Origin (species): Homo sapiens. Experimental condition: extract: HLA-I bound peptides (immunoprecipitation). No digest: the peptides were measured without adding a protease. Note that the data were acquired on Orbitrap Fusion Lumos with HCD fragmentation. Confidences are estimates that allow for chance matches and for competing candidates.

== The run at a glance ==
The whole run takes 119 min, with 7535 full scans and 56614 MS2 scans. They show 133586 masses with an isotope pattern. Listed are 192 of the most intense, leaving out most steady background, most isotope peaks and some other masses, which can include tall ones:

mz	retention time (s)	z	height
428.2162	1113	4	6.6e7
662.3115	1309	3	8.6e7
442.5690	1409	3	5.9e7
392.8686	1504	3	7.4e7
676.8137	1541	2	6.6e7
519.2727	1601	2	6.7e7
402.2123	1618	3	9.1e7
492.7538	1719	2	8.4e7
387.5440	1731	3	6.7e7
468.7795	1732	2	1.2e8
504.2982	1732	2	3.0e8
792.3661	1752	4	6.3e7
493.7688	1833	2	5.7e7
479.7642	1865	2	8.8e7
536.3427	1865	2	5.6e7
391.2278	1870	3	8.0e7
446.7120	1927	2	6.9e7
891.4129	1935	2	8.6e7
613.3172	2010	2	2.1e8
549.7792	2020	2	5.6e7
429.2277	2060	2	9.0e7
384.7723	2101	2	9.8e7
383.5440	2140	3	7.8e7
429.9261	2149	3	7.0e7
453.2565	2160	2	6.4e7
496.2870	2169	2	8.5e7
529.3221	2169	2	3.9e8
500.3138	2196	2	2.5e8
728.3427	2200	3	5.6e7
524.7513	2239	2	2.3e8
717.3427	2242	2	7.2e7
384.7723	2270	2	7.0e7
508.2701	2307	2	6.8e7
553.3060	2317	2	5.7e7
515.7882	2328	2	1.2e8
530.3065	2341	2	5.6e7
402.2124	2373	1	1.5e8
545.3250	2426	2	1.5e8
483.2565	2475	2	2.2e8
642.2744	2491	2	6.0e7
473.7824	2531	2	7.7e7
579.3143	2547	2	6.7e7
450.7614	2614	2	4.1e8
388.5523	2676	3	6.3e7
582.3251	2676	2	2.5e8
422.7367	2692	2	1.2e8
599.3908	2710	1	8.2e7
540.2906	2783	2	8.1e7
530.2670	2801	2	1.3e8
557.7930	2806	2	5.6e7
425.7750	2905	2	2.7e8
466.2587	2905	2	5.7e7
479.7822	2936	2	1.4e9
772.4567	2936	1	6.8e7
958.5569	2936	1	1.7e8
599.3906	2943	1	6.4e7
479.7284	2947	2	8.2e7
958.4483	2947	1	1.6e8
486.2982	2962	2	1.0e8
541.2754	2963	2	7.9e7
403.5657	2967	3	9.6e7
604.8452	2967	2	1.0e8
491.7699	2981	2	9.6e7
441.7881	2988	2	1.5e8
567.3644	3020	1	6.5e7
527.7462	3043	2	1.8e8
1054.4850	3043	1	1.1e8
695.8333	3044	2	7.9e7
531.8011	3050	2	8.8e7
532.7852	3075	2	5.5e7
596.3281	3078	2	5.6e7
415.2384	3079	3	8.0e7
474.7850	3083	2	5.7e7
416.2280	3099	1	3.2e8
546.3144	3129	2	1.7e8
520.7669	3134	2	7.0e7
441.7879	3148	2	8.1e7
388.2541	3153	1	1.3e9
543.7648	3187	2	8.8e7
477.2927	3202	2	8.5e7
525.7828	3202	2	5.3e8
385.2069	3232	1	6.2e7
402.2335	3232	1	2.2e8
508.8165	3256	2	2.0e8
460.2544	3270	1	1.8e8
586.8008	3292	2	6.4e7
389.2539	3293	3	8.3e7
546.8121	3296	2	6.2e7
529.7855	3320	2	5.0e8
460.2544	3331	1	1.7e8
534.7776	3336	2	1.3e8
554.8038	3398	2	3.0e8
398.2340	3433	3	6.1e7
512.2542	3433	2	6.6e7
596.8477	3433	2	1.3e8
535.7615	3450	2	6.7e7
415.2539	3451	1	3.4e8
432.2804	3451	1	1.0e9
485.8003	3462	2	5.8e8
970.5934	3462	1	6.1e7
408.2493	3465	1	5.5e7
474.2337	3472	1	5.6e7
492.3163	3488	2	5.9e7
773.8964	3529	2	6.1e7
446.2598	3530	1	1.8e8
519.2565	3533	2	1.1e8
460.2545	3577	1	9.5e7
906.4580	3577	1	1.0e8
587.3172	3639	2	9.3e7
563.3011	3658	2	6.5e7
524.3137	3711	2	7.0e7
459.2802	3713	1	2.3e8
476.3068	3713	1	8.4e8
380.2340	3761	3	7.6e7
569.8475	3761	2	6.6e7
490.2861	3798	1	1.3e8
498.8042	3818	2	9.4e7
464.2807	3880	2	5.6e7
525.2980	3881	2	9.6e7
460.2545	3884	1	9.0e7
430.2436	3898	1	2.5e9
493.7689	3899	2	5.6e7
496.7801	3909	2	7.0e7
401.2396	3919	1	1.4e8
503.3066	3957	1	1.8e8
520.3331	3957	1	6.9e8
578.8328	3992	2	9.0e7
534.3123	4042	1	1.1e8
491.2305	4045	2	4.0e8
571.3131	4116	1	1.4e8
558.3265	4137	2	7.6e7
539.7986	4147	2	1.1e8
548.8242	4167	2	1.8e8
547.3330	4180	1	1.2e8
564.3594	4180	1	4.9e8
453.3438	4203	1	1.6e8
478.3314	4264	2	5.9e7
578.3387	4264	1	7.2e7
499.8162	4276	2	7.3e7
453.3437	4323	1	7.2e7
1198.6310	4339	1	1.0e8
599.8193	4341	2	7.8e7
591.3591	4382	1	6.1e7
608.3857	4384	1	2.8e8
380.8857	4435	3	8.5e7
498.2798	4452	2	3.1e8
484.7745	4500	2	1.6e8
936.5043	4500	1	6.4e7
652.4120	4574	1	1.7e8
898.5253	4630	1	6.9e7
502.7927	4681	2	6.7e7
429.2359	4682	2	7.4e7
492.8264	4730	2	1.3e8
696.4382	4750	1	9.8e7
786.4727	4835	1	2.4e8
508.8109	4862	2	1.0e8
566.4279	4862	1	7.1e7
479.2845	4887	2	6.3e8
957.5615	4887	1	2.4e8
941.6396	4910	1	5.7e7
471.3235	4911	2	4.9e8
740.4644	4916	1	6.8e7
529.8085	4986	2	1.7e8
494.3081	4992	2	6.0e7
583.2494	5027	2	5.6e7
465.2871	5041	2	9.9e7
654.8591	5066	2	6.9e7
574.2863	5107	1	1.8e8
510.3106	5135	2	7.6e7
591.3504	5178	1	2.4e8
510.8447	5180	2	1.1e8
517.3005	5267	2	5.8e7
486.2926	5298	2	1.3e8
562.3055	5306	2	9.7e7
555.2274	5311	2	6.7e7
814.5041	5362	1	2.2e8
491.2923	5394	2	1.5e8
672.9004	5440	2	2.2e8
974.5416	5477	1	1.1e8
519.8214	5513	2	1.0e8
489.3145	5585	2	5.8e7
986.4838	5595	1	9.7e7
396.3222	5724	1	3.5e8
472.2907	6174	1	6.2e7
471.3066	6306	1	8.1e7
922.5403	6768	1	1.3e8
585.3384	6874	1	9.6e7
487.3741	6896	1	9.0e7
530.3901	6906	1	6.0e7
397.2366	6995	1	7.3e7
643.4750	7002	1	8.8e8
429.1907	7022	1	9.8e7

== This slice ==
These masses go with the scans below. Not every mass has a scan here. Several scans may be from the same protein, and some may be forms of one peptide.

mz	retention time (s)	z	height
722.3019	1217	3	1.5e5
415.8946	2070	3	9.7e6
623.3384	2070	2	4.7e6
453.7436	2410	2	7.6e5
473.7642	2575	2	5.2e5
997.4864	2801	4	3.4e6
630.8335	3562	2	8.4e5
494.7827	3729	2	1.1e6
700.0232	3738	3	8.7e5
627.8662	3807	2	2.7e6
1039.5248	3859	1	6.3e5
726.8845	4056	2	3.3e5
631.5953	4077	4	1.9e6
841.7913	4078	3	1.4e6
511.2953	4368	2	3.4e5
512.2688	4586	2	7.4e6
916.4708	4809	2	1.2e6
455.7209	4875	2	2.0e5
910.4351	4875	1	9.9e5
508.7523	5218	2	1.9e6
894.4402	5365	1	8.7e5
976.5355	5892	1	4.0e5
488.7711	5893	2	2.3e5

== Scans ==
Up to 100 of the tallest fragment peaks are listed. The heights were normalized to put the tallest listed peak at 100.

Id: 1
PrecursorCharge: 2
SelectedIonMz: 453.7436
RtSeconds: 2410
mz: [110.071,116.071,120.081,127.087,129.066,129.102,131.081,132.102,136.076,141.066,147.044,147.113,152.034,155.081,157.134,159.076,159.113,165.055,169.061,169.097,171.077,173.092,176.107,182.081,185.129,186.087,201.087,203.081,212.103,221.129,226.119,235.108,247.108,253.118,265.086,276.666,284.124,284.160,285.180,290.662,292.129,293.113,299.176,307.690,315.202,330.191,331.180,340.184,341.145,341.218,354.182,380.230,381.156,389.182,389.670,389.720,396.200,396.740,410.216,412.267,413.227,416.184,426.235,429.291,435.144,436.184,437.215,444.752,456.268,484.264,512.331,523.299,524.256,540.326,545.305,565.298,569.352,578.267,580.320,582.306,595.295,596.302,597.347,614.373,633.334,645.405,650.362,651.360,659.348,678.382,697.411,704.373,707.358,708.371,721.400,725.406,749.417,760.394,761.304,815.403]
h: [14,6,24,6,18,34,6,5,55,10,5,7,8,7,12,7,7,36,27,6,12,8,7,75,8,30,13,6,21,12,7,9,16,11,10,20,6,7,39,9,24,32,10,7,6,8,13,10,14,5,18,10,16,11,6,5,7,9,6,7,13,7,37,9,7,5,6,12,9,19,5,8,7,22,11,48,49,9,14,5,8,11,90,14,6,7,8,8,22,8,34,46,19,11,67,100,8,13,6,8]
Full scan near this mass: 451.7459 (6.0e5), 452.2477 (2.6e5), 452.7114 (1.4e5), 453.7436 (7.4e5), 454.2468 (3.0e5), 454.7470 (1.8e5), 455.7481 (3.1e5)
Matched peaks: {"136.076": "Y immonium", "169.061": "b2-NH3", "182.081": "y1", "186.087": "b2", "290.662": "b6-NH3^2", "292.129": "y2-H2O", "293.113": "y2-NH3", "299.176": "b6^2", "396.200": "b4-NH3", "412.267": "int. ARAL", "413.227": "b4", "456.268": "a5", "484.264": "b5", "569.352": "a6", "580.320": "b6-NH3", "597.347": "b6", "633.334": "y5-NH3", "650.362": "y5", "697.411": "a7", "704.373": "y6-NH3", "721.400": "y6", "725.406": "b7"}
Sequences that fit:
1) GQARALQY, 0.99

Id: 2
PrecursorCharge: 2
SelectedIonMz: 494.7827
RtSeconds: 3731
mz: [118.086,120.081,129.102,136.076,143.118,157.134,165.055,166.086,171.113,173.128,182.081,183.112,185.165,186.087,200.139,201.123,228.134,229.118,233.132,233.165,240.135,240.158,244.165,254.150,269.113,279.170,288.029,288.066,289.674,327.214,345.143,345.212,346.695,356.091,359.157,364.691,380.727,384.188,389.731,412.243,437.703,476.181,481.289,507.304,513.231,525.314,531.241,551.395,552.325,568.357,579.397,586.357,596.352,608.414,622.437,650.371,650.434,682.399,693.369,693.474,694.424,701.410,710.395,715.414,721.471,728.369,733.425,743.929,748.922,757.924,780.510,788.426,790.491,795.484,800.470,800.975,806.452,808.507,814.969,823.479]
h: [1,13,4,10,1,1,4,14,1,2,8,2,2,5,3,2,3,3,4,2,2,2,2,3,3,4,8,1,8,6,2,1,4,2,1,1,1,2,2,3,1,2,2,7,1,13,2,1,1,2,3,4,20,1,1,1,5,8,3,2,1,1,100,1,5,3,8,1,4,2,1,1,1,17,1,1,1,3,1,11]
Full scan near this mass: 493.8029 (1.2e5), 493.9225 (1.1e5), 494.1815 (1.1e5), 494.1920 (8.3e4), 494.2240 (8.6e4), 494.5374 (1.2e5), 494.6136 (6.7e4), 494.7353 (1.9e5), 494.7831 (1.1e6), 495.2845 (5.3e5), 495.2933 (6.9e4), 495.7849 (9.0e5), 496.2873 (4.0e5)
Matched peaks: {"120.081": "F immonium", "143.118": "int. VA-CO", "166.086": "y1", "171.113": "int. VA", "186.087": "int. AN", "200.139": "int. NI-CO", "228.134": "int. NI", "279.170": "y2", "289.674": "b6-H2O^2", "327.214": "b3", "346.695": "b7-H2O^2", "384.188": "int. PTAN", "412.243": "b8^2", "507.304": "b5-H2O", "525.314": "b5", "568.357": "a6", "596.352": "b6", "682.399": "a7", "693.369": "b7-NH3", "710.395": "b7", "795.484": "a8", "806.452": "b8-NH3", "823.479": "b8"}
Sequences that fit:
1) RVAPTANIF, 0.99

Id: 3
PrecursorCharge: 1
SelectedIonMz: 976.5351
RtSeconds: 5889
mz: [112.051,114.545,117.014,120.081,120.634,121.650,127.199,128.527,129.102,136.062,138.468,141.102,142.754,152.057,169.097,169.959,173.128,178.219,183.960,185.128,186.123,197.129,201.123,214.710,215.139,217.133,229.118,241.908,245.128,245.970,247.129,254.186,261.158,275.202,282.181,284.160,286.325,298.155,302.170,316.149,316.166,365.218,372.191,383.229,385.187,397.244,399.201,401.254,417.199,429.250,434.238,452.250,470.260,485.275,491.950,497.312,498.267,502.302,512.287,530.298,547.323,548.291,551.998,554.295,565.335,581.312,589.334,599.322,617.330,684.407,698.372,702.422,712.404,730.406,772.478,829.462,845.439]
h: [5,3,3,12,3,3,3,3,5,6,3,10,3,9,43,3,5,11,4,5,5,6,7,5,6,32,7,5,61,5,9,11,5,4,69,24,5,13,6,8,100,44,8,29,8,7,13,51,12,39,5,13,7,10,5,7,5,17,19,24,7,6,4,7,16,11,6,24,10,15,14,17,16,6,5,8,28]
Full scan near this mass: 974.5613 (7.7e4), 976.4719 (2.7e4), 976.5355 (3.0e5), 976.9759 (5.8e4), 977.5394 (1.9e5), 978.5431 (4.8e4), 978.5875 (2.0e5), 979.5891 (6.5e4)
Matched peaks: {"120.081": "F immonium", "217.133": "a2", "229.118": "y2-H2O", "245.128": "b2", "247.129": "y2", "282.181": "int. PAL", "284.160": "int. LTS-H2O", "302.170": "int. LTS", "316.149": "int. SLD", "316.166": "b3", "383.229": "int. PALT", "401.254": "a4", "417.199": "int. TSLD", "429.250": "b4", "470.260": "int. PALTS", "502.302": "a5", "512.287": "b5-H2O", "530.298": "b5", "548.291": "y5", "589.334": "a6", "599.322": "b6-H2O", "617.330": "b6", "702.422": "a7", "712.404": "b7-H2O", "730.406": "b7", "829.462": "y8", "845.439": "b8"}
Sequences that fit:
1) FPALTSLDL, 0.99

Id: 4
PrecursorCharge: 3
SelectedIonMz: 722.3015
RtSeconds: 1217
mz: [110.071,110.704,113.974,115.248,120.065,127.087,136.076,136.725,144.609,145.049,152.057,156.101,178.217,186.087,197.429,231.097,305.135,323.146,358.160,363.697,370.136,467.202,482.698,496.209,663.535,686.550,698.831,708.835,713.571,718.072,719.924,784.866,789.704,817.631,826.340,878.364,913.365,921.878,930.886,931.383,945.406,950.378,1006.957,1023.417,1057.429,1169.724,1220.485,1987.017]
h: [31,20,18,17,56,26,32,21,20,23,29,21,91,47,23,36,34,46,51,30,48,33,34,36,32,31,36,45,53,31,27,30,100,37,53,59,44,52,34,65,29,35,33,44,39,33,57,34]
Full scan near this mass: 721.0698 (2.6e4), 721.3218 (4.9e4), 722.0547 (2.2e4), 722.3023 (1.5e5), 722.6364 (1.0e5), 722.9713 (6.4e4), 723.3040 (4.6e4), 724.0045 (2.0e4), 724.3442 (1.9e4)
Matched peaks: {"110.071": "H immonium", "120.065": "y1", "136.076": "Y immonium", "186.087": "b2", "231.097": "y2-NH3", "305.135": "b3-H2O", "323.146": "b3", "467.202": "b5", "826.340": "b9", "878.364": "b19-H2O^2", "913.365": "b10", "921.878": "y20^2", "930.886": "b20^2", "931.383": "b20^2+i", "945.406": "y10", "950.378": "b21-H2O^2", "1023.417": "b22^2", "1057.429": "b12", "1220.485": "b13"}
Sequences that fit:
1) GQHGSGSSQSSGYGQHGSSSGQT, 0.90

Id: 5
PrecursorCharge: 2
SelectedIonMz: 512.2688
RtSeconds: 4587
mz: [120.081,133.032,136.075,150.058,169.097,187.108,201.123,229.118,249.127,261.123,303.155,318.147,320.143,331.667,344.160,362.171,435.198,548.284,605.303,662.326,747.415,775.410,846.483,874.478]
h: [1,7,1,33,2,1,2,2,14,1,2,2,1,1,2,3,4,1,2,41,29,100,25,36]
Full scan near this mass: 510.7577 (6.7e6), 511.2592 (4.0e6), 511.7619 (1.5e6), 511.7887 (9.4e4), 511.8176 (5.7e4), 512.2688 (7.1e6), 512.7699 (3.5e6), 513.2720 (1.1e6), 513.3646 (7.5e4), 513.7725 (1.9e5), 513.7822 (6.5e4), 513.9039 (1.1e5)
Matched peaks: {"136.075": "Y immonium", "150.058": "y1", "201.123": "int. DL-CO", "229.118": "int. DL", "249.127": "y2", "303.155": "b5^2", "331.667": "b6^2", "435.198": "b3", "548.284": "b4", "605.303": "b5", "662.326": "b6", "747.415": "a7", "775.410": "b7", "846.483": "a8", "874.478": "b8"}
Sequences that fit:
1) RYDLGGLVM, 0.99

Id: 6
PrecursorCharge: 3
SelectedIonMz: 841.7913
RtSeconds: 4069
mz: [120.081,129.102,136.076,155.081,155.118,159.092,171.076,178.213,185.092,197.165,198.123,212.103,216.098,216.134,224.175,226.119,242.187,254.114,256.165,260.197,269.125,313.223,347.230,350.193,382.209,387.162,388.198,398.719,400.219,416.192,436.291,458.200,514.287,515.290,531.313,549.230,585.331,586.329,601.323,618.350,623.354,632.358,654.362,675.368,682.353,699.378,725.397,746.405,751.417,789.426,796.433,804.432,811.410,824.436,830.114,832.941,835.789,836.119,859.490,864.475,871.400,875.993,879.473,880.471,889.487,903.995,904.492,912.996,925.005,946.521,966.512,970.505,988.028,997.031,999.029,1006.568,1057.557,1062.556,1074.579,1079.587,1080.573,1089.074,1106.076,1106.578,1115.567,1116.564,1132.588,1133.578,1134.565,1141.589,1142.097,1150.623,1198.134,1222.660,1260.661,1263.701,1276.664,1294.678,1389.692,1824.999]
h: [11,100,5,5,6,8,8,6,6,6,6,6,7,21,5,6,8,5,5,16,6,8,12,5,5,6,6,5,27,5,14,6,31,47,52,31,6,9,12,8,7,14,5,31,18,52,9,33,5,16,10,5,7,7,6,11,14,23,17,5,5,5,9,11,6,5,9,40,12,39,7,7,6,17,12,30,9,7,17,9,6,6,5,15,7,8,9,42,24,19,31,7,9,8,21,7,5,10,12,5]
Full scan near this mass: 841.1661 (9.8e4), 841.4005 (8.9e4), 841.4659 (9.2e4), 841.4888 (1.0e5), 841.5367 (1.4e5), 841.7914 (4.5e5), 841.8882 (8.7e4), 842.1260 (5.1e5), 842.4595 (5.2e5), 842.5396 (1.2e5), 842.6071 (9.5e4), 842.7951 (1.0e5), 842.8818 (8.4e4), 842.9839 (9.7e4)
Matched peaks: {"159.092": "W immonium", "185.092": "int. SP", "198.123": "int. SK-H2O", "212.103": "int. NP", "216.098": "int. SQ", "216.134": "int. SK", "224.175": "b2-H2O", "242.187": "b2", "260.197": "y2", "269.125": "int. GNP", "313.223": "b3", "347.230": "y3", "350.193": "b7^2", "387.162": "int. SQGN", "398.719": "b8^2", "400.219": "int. LASQ", "436.291": "int. PPLK", "514.287": "y5-NH3", "531.313": "y5", "585.331": "b6", "601.323": "y6-NH3", "618.350": "y6", "623.354": "b12-H2O^2", "632.358": "b12^2", "654.362": "int. PLKEW", "675.368": "y7", "682.353": "b7-NH3", "699.378": "b7", "725.397": "b13^2", "746.405": "y8", "751.417": "int. PPLKEW", "789.426": "b14^2", "796.433": "b8", "824.436": "b15-NH3^2", "832.941": "b15^2", "835.789": "prec-H2O^3", "836.119": "prec-NH3^3", "859.490": "y9", "864.475": "y16^2", "880.471": "b16-H2O^2", "889.487": "b16^2", "903.995": "y17-H2O^2", "904.492": "y17-NH3^2", "912.996": "y17^2", "925.005": "b17^2", "946.521": "y10", "988.028": "b19-H2O^2", "997.031": "b19^2", "1006.568": "b10", "1057.557": "y11-NH3", "1062.556": "y20^2", "1074.579": "y11", "1089.074": "b21^2", "1106.076": "y21^2", "1132.588": "b22^2", "1141.589": "y22^2", "1142.097": "y22^2+i", "1198.134": "y23^2", "1260.661": "y12", "1263.701": "b12", "1389.692": "y13", "1824.999": "y17"}
Sequences that fit:
1) KLASQGNPPLKEWQSLAGSPSSKL, 0.99

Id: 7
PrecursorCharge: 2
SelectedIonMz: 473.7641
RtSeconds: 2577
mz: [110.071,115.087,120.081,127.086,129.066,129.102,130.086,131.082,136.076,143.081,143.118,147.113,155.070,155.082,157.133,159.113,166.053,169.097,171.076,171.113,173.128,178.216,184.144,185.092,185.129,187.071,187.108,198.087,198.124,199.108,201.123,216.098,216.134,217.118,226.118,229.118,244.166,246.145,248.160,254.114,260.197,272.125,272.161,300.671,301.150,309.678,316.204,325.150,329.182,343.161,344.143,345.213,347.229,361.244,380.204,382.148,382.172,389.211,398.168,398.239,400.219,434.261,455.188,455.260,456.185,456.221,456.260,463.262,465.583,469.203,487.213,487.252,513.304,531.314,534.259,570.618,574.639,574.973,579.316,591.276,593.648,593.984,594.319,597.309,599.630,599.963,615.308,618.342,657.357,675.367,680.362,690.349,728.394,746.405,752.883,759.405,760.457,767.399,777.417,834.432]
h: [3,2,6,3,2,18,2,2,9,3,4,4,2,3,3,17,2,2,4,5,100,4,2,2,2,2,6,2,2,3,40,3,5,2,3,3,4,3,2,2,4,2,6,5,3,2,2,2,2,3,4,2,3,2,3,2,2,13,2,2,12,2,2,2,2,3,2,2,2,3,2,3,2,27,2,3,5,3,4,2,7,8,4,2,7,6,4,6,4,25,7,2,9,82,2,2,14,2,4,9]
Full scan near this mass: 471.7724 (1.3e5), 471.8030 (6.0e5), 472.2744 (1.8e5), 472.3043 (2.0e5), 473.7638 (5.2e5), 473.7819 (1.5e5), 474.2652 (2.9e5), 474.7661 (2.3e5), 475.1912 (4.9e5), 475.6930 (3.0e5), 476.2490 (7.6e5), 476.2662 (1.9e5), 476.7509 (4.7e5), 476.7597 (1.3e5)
Compared with scan 6, the neutral mass is about 1576.84 Da lighter. The peaks in common include scan 6's y2, y3, y5, y6, y7 and y8.
Matched peaks: {"129.066": "int. AG", "157.133": "int. LA-CO", "173.128": "a2", "185.092": "int. SP", "185.129": "int. LA", "198.087": "int. AGS-H2O", "198.124": "int. SK-H2O", "201.123": "b2", "216.098": "int. AGS", "216.134": "int. SK", "244.166": "a3", "254.114": "int. SPS-H2O", "260.197": "y2", "272.125": "int. SPS", "272.161": "b3", "300.671": "y6-H2O^2", "309.678": "y6^2", "329.182": "b4", "347.229": "y3", "400.219": "int. PSSK", "434.261": "y4", "513.304": "y5-H2O", "531.314": "y5", "618.342": "y6", "657.357": "y7-H2O", "675.367": "y7", "728.394": "y8-H2O", "746.405": "y8"}
Sequences that fit:
1) SLAGSPSSKL, 0.99

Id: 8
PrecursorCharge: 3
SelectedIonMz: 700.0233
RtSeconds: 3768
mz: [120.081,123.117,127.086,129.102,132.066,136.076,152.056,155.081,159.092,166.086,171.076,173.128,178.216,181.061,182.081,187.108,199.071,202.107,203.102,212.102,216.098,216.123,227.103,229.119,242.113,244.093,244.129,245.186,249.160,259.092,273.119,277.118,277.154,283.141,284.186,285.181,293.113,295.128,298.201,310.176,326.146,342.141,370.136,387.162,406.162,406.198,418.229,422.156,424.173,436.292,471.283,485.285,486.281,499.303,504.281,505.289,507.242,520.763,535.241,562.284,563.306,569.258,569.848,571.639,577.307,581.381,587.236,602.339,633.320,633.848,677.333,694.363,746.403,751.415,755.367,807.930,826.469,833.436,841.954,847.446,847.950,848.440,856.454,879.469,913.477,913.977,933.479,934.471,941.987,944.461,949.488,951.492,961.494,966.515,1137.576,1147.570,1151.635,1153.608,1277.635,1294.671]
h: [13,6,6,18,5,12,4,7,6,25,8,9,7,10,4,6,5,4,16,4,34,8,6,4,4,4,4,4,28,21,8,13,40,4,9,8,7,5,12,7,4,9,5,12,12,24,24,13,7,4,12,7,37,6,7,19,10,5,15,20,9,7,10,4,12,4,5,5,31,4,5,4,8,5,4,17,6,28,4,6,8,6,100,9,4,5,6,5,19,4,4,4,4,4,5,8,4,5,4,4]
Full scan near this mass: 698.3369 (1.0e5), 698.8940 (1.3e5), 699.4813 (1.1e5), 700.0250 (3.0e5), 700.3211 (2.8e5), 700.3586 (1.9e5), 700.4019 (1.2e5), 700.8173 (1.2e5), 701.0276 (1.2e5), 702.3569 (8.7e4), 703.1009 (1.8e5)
Matched peaks: {"129.102": "y1-H2O", "159.092": "W immonium", "199.071": "b2-NH3", "216.098": "b2", "242.113": "int. GSP", "244.129": "y5-H2O^2", "273.119": "b3", "370.136": "b4-NH3", "387.162": "b4", "418.229": "y4", "436.292": "int. PPLK", "562.284": "y6", "633.320": "y7", "746.403": "y8", "751.415": "int. PPLKEW", "807.930": "y15^2", "833.436": "y9", "847.446": "y16-H2O^2", "847.950": "y16-NH3^2", "856.454": "y16^2", "913.477": "y17^2", "913.977": "y17^2+i", "933.479": "b9-H2O", "934.471": "b9-NH3", "941.987": "y18^2", "944.461": "y10-NH3", "951.492": "b9", "961.494": "y10", "1137.576": "b10", "1147.570": "y11"}
Sequences that fit:
1) SQGNPPLKEWQSLAGSPSSK, 0.99

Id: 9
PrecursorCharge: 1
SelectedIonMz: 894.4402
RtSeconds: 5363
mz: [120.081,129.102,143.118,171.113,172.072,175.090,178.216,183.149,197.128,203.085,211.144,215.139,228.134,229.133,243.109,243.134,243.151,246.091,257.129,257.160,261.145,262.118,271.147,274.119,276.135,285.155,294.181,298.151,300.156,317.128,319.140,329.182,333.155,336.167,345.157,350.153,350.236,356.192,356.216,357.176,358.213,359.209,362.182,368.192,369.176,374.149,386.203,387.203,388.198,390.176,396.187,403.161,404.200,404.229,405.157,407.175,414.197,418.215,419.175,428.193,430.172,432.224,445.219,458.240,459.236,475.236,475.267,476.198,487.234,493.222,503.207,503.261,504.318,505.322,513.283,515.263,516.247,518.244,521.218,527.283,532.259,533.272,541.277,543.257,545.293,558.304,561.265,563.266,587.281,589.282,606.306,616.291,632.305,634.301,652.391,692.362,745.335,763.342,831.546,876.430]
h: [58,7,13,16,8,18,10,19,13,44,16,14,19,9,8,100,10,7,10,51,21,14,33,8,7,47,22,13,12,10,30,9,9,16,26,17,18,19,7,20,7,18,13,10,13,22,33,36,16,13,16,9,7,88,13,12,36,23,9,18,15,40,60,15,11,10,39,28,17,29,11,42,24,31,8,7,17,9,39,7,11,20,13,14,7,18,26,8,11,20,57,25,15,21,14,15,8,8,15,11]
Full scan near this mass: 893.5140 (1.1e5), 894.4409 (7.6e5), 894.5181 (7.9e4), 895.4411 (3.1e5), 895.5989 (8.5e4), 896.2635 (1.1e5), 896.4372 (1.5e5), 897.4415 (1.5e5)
Matched peaks: {"120.081": "F immonium", "175.090": "a2", "203.085": "b2", "243.134": "y2-H2O", "261.145": "y2", "350.153": "b3", "356.216": "y3-H2O", "407.175": "b4", "493.222": "a6", "503.207": "b6-H2O", "521.218": "b6", "527.283": "y6-H2O", "545.293": "y6", "606.306": "a7", "616.291": "b7-H2O", "634.301": "b7", "692.362": "y7", "745.335": "b8-H2O", "763.342": "b8", "876.430": "prec-H2O"}
Sequences that fit:
1) MAFGGGLEL, 0.99

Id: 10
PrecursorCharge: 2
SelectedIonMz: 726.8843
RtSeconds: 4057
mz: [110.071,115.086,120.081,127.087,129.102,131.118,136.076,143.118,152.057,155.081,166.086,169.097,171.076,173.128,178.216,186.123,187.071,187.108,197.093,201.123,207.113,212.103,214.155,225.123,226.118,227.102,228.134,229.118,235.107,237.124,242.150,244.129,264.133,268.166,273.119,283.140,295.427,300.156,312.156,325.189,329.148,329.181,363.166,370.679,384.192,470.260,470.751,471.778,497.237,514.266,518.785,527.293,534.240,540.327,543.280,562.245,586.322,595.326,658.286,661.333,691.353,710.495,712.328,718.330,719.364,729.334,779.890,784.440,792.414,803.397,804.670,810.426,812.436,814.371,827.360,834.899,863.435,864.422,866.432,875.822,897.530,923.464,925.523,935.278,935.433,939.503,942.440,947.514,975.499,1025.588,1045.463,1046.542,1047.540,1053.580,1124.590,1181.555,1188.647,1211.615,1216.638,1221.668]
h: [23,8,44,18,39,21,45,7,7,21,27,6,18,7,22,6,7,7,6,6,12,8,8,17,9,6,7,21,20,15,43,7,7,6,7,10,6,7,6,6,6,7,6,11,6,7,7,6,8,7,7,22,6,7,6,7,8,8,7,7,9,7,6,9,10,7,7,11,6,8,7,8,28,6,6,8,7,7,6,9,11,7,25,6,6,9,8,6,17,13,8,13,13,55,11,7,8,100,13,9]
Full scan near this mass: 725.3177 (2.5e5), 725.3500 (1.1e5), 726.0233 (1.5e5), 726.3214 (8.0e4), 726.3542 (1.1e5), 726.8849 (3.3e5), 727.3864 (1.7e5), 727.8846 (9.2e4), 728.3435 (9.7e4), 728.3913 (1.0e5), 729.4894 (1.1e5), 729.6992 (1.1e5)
Matched peaks: {"120.081": "F immonium", "136.076": "Y immonium", "166.086": "y1", "207.113": "int. YA-CO", "214.155": "a2", "225.123": "b2-NH3", "235.107": "int. YA", "237.124": "y2", "242.150": "b2", "273.119": "int. QSG", "312.156": "b3-NH3", "329.181": "b3", "363.166": "int. QYA", "470.260": "y8^2", "497.237": "b5-NH3", "514.266": "b5", "518.785": "b10-NH3^2", "527.293": "b10^2", "661.333": "y12-H2O^2", "784.440": "a8", "812.436": "b8", "897.530": "a9", "925.523": "b9", "939.503": "y8", "1025.588": "a10", "1053.580": "b10", "1124.590": "y10", "1188.647": "a11", "1211.615": "y11", "1216.638": "b11"}
Sequences that fit:
1) LQSGQARALQYAF, 0.99

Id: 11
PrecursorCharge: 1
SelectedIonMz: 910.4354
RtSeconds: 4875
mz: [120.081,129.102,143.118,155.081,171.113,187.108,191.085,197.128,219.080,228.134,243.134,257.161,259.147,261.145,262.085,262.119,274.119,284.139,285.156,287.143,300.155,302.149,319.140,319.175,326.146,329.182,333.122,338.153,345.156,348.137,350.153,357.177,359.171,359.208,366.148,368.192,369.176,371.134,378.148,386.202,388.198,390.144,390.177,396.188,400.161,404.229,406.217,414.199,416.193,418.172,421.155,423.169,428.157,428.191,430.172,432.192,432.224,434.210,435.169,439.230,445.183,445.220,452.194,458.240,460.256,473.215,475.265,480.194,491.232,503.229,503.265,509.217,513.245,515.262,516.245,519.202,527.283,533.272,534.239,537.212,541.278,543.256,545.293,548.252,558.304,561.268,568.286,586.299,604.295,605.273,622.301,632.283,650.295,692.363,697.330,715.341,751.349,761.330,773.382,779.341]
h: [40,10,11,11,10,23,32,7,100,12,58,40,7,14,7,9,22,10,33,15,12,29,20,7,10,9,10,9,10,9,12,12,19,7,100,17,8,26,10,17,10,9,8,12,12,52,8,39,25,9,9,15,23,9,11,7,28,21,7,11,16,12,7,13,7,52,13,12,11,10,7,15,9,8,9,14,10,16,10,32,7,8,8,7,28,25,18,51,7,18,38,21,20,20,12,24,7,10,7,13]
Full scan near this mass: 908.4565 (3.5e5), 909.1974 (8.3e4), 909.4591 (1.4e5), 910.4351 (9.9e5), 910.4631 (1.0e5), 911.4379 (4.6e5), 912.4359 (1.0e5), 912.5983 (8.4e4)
Against scan 9, this peptide measures about 16.00 Da heavier. Recurring here: that scan's y2, y6 and y7. Shifted by that mass: that scan's b2 to 219.080, b3 to 366.148, b4 to 423.169, b6 to 537.212, b7 to 650.295.
Matched peaks: {"120.081": "F immonium", "155.081": "b2-CH4SO", "191.085": "a2", "219.080": "b2", "228.134": "int. GGL", "243.134": "y2-H2O", "261.145": "y2", "262.119": "int. FGG", "285.156": "int. GGGL", "300.155": "int. GLE", "302.149": "b3-CH4SO", "319.140": "int. FGGG", "338.153": "a3", "357.177": "int. GGLE", "359.171": "b4-CH4SO", "366.148": "b3", "416.193": "b5-CH4SO", "423.169": "b4", "452.194": "a5", "473.215": "b6-CH4SO", "480.194": "b5", "509.217": "a6", "519.202": "b6-H2O", "527.283": "y6-H2O", "537.212": "b6", "545.293": "y6", "586.299": "b7-CH4SO", "622.301": "a7", "632.283": "b7-H2O", "650.295": "b7", "692.363": "y7", "715.341": "b8-CH4SO", "751.349": "a8", "761.330": "b8-H2O", "779.341": "b8"}
Sequences that fit:
1) M[Oxidation]AFGGGLEL, 0.99

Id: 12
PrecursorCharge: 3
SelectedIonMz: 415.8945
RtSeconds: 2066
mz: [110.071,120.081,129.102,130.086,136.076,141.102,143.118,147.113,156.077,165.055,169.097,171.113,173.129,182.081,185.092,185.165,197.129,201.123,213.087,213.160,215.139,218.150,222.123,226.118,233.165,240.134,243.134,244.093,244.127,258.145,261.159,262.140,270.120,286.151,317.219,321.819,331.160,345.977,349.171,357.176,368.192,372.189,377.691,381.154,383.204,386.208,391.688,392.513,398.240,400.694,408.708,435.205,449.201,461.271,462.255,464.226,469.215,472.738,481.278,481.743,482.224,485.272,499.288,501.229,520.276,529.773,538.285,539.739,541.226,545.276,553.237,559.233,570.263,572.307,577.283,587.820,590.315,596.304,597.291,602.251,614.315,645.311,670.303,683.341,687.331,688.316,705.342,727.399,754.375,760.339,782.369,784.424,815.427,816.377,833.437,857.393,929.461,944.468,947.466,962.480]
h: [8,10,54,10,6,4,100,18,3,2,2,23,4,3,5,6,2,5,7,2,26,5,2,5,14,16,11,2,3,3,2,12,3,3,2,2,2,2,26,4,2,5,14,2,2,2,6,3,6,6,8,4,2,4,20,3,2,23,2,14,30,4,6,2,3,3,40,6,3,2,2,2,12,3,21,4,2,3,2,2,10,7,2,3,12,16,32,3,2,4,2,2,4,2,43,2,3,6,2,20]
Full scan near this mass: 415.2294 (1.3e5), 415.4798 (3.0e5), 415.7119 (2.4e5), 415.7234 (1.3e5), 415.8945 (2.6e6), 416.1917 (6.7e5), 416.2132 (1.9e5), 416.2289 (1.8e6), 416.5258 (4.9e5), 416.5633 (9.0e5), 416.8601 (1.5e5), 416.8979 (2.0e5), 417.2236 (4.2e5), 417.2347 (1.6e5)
Matched peaks: {"129.102": "y1-H2O", "130.086": "y1-NH3", "143.118": "a2", "147.113": "y1", "171.113": "b2", "173.129": "int. IS-CO", "185.165": "int. VL-CO", "201.123": "int. IS", "213.160": "int. VL", "215.139": "int. LE-CO", "240.134": "int. EK-H2O", "243.134": "int. LE", "244.093": "int. QD", "244.127": "y2-H2O", "258.145": "int. EK", "262.140": "y2", "331.160": "y3-H2O", "349.171": "y3", "357.176": "int. QDI", "372.189": "int. KQD", "408.708": "y7-NH3^2", "462.255": "y4", "472.738": "y8-H2O^2", "481.743": "y8^2", "485.272": "int. KQDI", "499.288": "int. LEKQ", "501.229": "int. EKQD", "529.773": "y9-NH3^2", "538.285": "y9^2", "577.283": "y5", "587.820": "y10^2", "687.331": "y6-H2O", "688.316": "y6-NH3", "705.342": "y6", "784.424": "b7", "815.427": "y7-H2O", "833.437": "y7", "944.468": "y8-H2O", "962.480": "y8"}
Sequences that fit:
1) AVLEKQDISDK, 0.99

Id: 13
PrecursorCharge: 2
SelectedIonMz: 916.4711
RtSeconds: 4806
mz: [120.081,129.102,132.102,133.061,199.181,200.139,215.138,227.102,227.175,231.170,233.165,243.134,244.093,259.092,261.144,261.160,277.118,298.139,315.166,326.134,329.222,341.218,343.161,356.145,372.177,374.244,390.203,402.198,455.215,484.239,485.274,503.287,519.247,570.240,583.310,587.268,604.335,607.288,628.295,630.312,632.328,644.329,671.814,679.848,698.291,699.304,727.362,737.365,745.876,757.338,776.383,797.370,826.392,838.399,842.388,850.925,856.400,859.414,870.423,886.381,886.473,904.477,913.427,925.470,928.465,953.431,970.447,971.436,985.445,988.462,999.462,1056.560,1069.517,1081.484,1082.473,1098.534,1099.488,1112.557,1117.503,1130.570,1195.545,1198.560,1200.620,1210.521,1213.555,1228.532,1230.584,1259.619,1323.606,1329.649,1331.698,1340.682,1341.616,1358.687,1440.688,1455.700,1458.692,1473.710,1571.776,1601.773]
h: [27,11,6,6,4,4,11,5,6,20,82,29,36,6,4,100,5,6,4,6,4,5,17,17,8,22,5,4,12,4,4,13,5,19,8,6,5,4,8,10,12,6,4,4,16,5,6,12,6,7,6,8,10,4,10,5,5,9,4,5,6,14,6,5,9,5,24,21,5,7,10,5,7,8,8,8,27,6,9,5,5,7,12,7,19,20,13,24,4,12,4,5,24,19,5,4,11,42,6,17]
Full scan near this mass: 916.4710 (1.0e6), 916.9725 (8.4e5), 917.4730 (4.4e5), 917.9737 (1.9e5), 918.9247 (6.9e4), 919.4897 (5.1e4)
Matched peaks: {"120.081": "F immonium", "132.102": "y1", "199.181": "int. LL-CO", "215.138": "int. LE-CO", "227.102": "int. PE", "227.175": "int. LL", "231.170": "y2", "233.165": "a2", "243.134": "int. LE", "244.093": "int. DQ", "259.092": "int. EE", "261.160": "b2", "341.218": "y3-H2O", "343.161": "int. VDQ", "356.145": "int. PEE", "372.177": "int. LEE", "374.244": "b3", "402.198": "int. EGSK", "455.215": "int. PEEV", "484.239": "int. KPEE", "485.274": "b4-H2O", "503.287": "b4", "570.240": "int. PEEVD", "604.335": "a5", "630.312": "b11^2", "632.328": "b5", "679.848": "b12^2", "737.365": "b13^2", "776.383": "b7", "850.925": "b15^2", "886.473": "b8-H2O", "904.477": "b8", "928.465": "y8", "1056.560": "y9", "1112.557": "b10-H2O", "1130.570": "b10", "1200.620": "y11", "1259.619": "b11", "1329.649": "y12", "1340.682": "b12-H2O", "1358.687": "b12", "1440.688": "y13-H2O", "1455.700": "b13-H2O", "1458.692": "y13", "1473.710": "b13", "1571.776": "y14", "1601.773": "b14"}
Sequences that fit:
1) FLLEEGSKPEEVDQVL, 0.99

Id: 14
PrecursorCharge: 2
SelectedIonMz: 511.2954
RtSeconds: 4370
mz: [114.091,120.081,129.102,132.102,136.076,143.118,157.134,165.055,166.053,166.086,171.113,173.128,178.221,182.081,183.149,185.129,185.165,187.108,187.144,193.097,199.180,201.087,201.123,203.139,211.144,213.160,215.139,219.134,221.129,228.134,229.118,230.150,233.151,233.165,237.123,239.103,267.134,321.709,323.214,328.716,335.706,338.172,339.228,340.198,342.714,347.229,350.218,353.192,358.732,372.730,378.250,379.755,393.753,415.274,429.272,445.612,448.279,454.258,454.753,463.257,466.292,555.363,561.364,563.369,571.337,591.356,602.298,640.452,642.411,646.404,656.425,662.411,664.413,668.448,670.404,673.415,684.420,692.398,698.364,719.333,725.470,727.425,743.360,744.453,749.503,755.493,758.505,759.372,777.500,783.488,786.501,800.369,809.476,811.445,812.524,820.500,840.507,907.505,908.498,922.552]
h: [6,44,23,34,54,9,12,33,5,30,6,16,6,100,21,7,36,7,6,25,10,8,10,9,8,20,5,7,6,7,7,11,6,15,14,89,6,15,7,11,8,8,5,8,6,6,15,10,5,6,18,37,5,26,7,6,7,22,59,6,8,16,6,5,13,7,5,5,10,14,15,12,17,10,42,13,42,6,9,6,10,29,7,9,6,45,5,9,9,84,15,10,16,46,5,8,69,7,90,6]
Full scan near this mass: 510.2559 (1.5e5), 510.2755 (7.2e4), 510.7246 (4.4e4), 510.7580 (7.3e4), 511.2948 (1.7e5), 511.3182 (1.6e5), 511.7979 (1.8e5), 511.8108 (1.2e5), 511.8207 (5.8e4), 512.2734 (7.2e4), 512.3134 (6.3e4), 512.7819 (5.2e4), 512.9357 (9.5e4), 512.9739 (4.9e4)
Matched peaks: {"120.081": "F immonium", "136.076": "Y immonium", "182.081": "y1", "183.149": "a2", "211.144": "b2", "239.103": "y2", "338.172": "y3", "342.714": "b6^2", "454.753": "y8^2", "571.337": "int. PIRGF", "656.425": "a6", "670.404": "int. PIRGFV", "684.420": "b6", "698.364": "y6", "755.493": "a7", "783.488": "b7", "811.445": "y7", "840.507": "b8", "908.498": "y8"}
Sequences that fit:
1) LPIRGFVGY, 0.99

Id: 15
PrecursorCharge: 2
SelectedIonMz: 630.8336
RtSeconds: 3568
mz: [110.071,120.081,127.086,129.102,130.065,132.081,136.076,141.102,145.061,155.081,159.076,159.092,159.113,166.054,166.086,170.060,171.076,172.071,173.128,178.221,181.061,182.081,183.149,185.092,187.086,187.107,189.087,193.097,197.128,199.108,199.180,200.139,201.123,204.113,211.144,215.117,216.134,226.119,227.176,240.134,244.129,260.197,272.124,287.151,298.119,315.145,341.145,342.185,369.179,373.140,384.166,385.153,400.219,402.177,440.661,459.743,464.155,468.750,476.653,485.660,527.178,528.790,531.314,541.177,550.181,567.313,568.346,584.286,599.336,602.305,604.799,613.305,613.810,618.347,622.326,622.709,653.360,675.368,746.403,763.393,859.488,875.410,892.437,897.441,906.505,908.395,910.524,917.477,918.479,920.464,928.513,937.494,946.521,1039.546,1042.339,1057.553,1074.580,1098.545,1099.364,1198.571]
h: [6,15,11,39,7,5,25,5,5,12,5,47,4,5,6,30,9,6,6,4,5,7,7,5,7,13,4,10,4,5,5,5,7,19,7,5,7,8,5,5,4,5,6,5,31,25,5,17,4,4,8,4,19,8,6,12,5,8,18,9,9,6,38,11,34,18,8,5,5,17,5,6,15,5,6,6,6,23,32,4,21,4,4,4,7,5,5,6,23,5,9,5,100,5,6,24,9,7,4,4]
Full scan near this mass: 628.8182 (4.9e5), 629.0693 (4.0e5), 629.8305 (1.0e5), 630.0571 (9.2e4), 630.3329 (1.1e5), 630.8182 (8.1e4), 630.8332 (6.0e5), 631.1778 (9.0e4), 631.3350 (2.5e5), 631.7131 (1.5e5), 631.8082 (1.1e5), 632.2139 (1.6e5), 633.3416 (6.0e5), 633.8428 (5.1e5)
Against scan 7, this peptide measures about 314.14 Da heavier. The peaks in common include that scan's y2, y5, y6, y7 and y8.
Matched peaks: {"159.092": "W immonium", "260.197": "y2", "272.124": "int. SPS", "287.151": "a2", "298.119": "b2-NH3", "315.145": "b2", "384.166": "b3-H2O", "385.153": "b3-NH3", "400.219": "int. QSLA", "402.177": "b3", "528.790": "y11-H2O^2", "531.314": "y5", "618.347": "y6", "622.326": "prec-NH3^2", "675.368": "y7", "746.403": "y8", "859.488": "y9", "928.513": "y10-H2O", "946.521": "y10", "1057.553": "y11-NH3", "1074.580": "y11"}
Sequences that fit:
1) WQSLAGSPSSKL, 0.99

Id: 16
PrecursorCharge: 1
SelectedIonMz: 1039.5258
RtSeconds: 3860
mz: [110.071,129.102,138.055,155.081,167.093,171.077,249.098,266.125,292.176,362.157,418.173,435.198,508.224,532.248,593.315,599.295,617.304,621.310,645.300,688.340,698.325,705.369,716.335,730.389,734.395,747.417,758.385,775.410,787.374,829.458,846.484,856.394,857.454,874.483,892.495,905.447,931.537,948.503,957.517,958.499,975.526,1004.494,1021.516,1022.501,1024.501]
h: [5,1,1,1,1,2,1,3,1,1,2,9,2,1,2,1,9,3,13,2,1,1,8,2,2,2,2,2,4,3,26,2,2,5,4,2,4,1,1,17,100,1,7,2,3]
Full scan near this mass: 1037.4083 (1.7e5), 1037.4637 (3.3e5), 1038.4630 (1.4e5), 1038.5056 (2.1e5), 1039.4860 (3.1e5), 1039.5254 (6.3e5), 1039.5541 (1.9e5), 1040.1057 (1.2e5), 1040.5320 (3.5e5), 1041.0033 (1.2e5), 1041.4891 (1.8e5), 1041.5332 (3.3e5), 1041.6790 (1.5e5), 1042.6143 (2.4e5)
Relative to scan 5, this peptide measures about 16.00 Da heavier. Recurring here: that scan's b3, b7 and b8.
Matched peaks: {"292.176": "a2", "435.198": "b3", "645.300": "b6-NH3", "747.417": "a7", "758.385": "b7-NH3", "775.410": "b7", "846.484": "a8", "857.454": "b8-NH3", "874.483": "b8", "975.526": "prec-CH4SO", "1021.516": "prec-H2O", "1022.501": "prec-NH3"}
Sequences that fit:
1) RYDLGGLVM[Oxidation], 0.90

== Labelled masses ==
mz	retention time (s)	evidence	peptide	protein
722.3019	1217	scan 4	GQHGSGSSQSSGYGQHGSSSGQT	FLG2, a contaminant
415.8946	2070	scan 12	AVLEKQDISDK	CAB39
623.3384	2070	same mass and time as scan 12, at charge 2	AVLEKQDISDK	CAB39
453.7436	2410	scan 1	GQARALQY	EHHADH
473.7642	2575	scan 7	SLAGSPSSKL	EHHADH
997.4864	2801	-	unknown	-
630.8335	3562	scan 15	WQSLAGSPSSKL	EHHADH
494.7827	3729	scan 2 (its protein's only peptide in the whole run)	RVAPTANIF	ORC5 (rests on one peptide)
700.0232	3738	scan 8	SQGNPPLKEWQSLAGSPSSK	EHHADH
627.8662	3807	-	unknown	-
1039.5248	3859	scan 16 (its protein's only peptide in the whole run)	RYDLGGLVM[Oxidation]	QPRT (rests on one peptide)
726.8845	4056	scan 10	LQSGQARALQYAF	EHHADH
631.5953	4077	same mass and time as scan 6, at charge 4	KLASQGNPPLKEWQSLAGSPSSKL	EHHADH
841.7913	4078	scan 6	KLASQGNPPLKEWQSLAGSPSSKL	EHHADH
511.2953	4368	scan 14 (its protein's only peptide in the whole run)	LPIRGFVGY	TM9SF1 (rests on one peptide)
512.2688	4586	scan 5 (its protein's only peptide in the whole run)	RYDLGGLVM	QPRT (rests on one peptide)
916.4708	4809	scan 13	FLLEEGSKPEEVDQVL	EHHADH
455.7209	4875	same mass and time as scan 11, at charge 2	M[Oxidation]AFGGGLEL	EHHADH
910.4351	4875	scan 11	M[Oxidation]AFGGGLEL	EHHADH
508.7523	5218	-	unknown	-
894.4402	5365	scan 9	MAFGGGLEL	EHHADH
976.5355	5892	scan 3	FPALTSLDL	CD14
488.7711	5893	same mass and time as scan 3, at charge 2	FPALTSLDL	CD14

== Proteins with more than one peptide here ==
- Scans 1, 6, 7, 8, 9, 10, 11, 13 and 15: 8 peptides of Peroxisomal bifunctional enzyme (EHHADH, Q08426). These scans cover residues 97-105, 260-272, 494-509 and 700-723 of its 723 residues.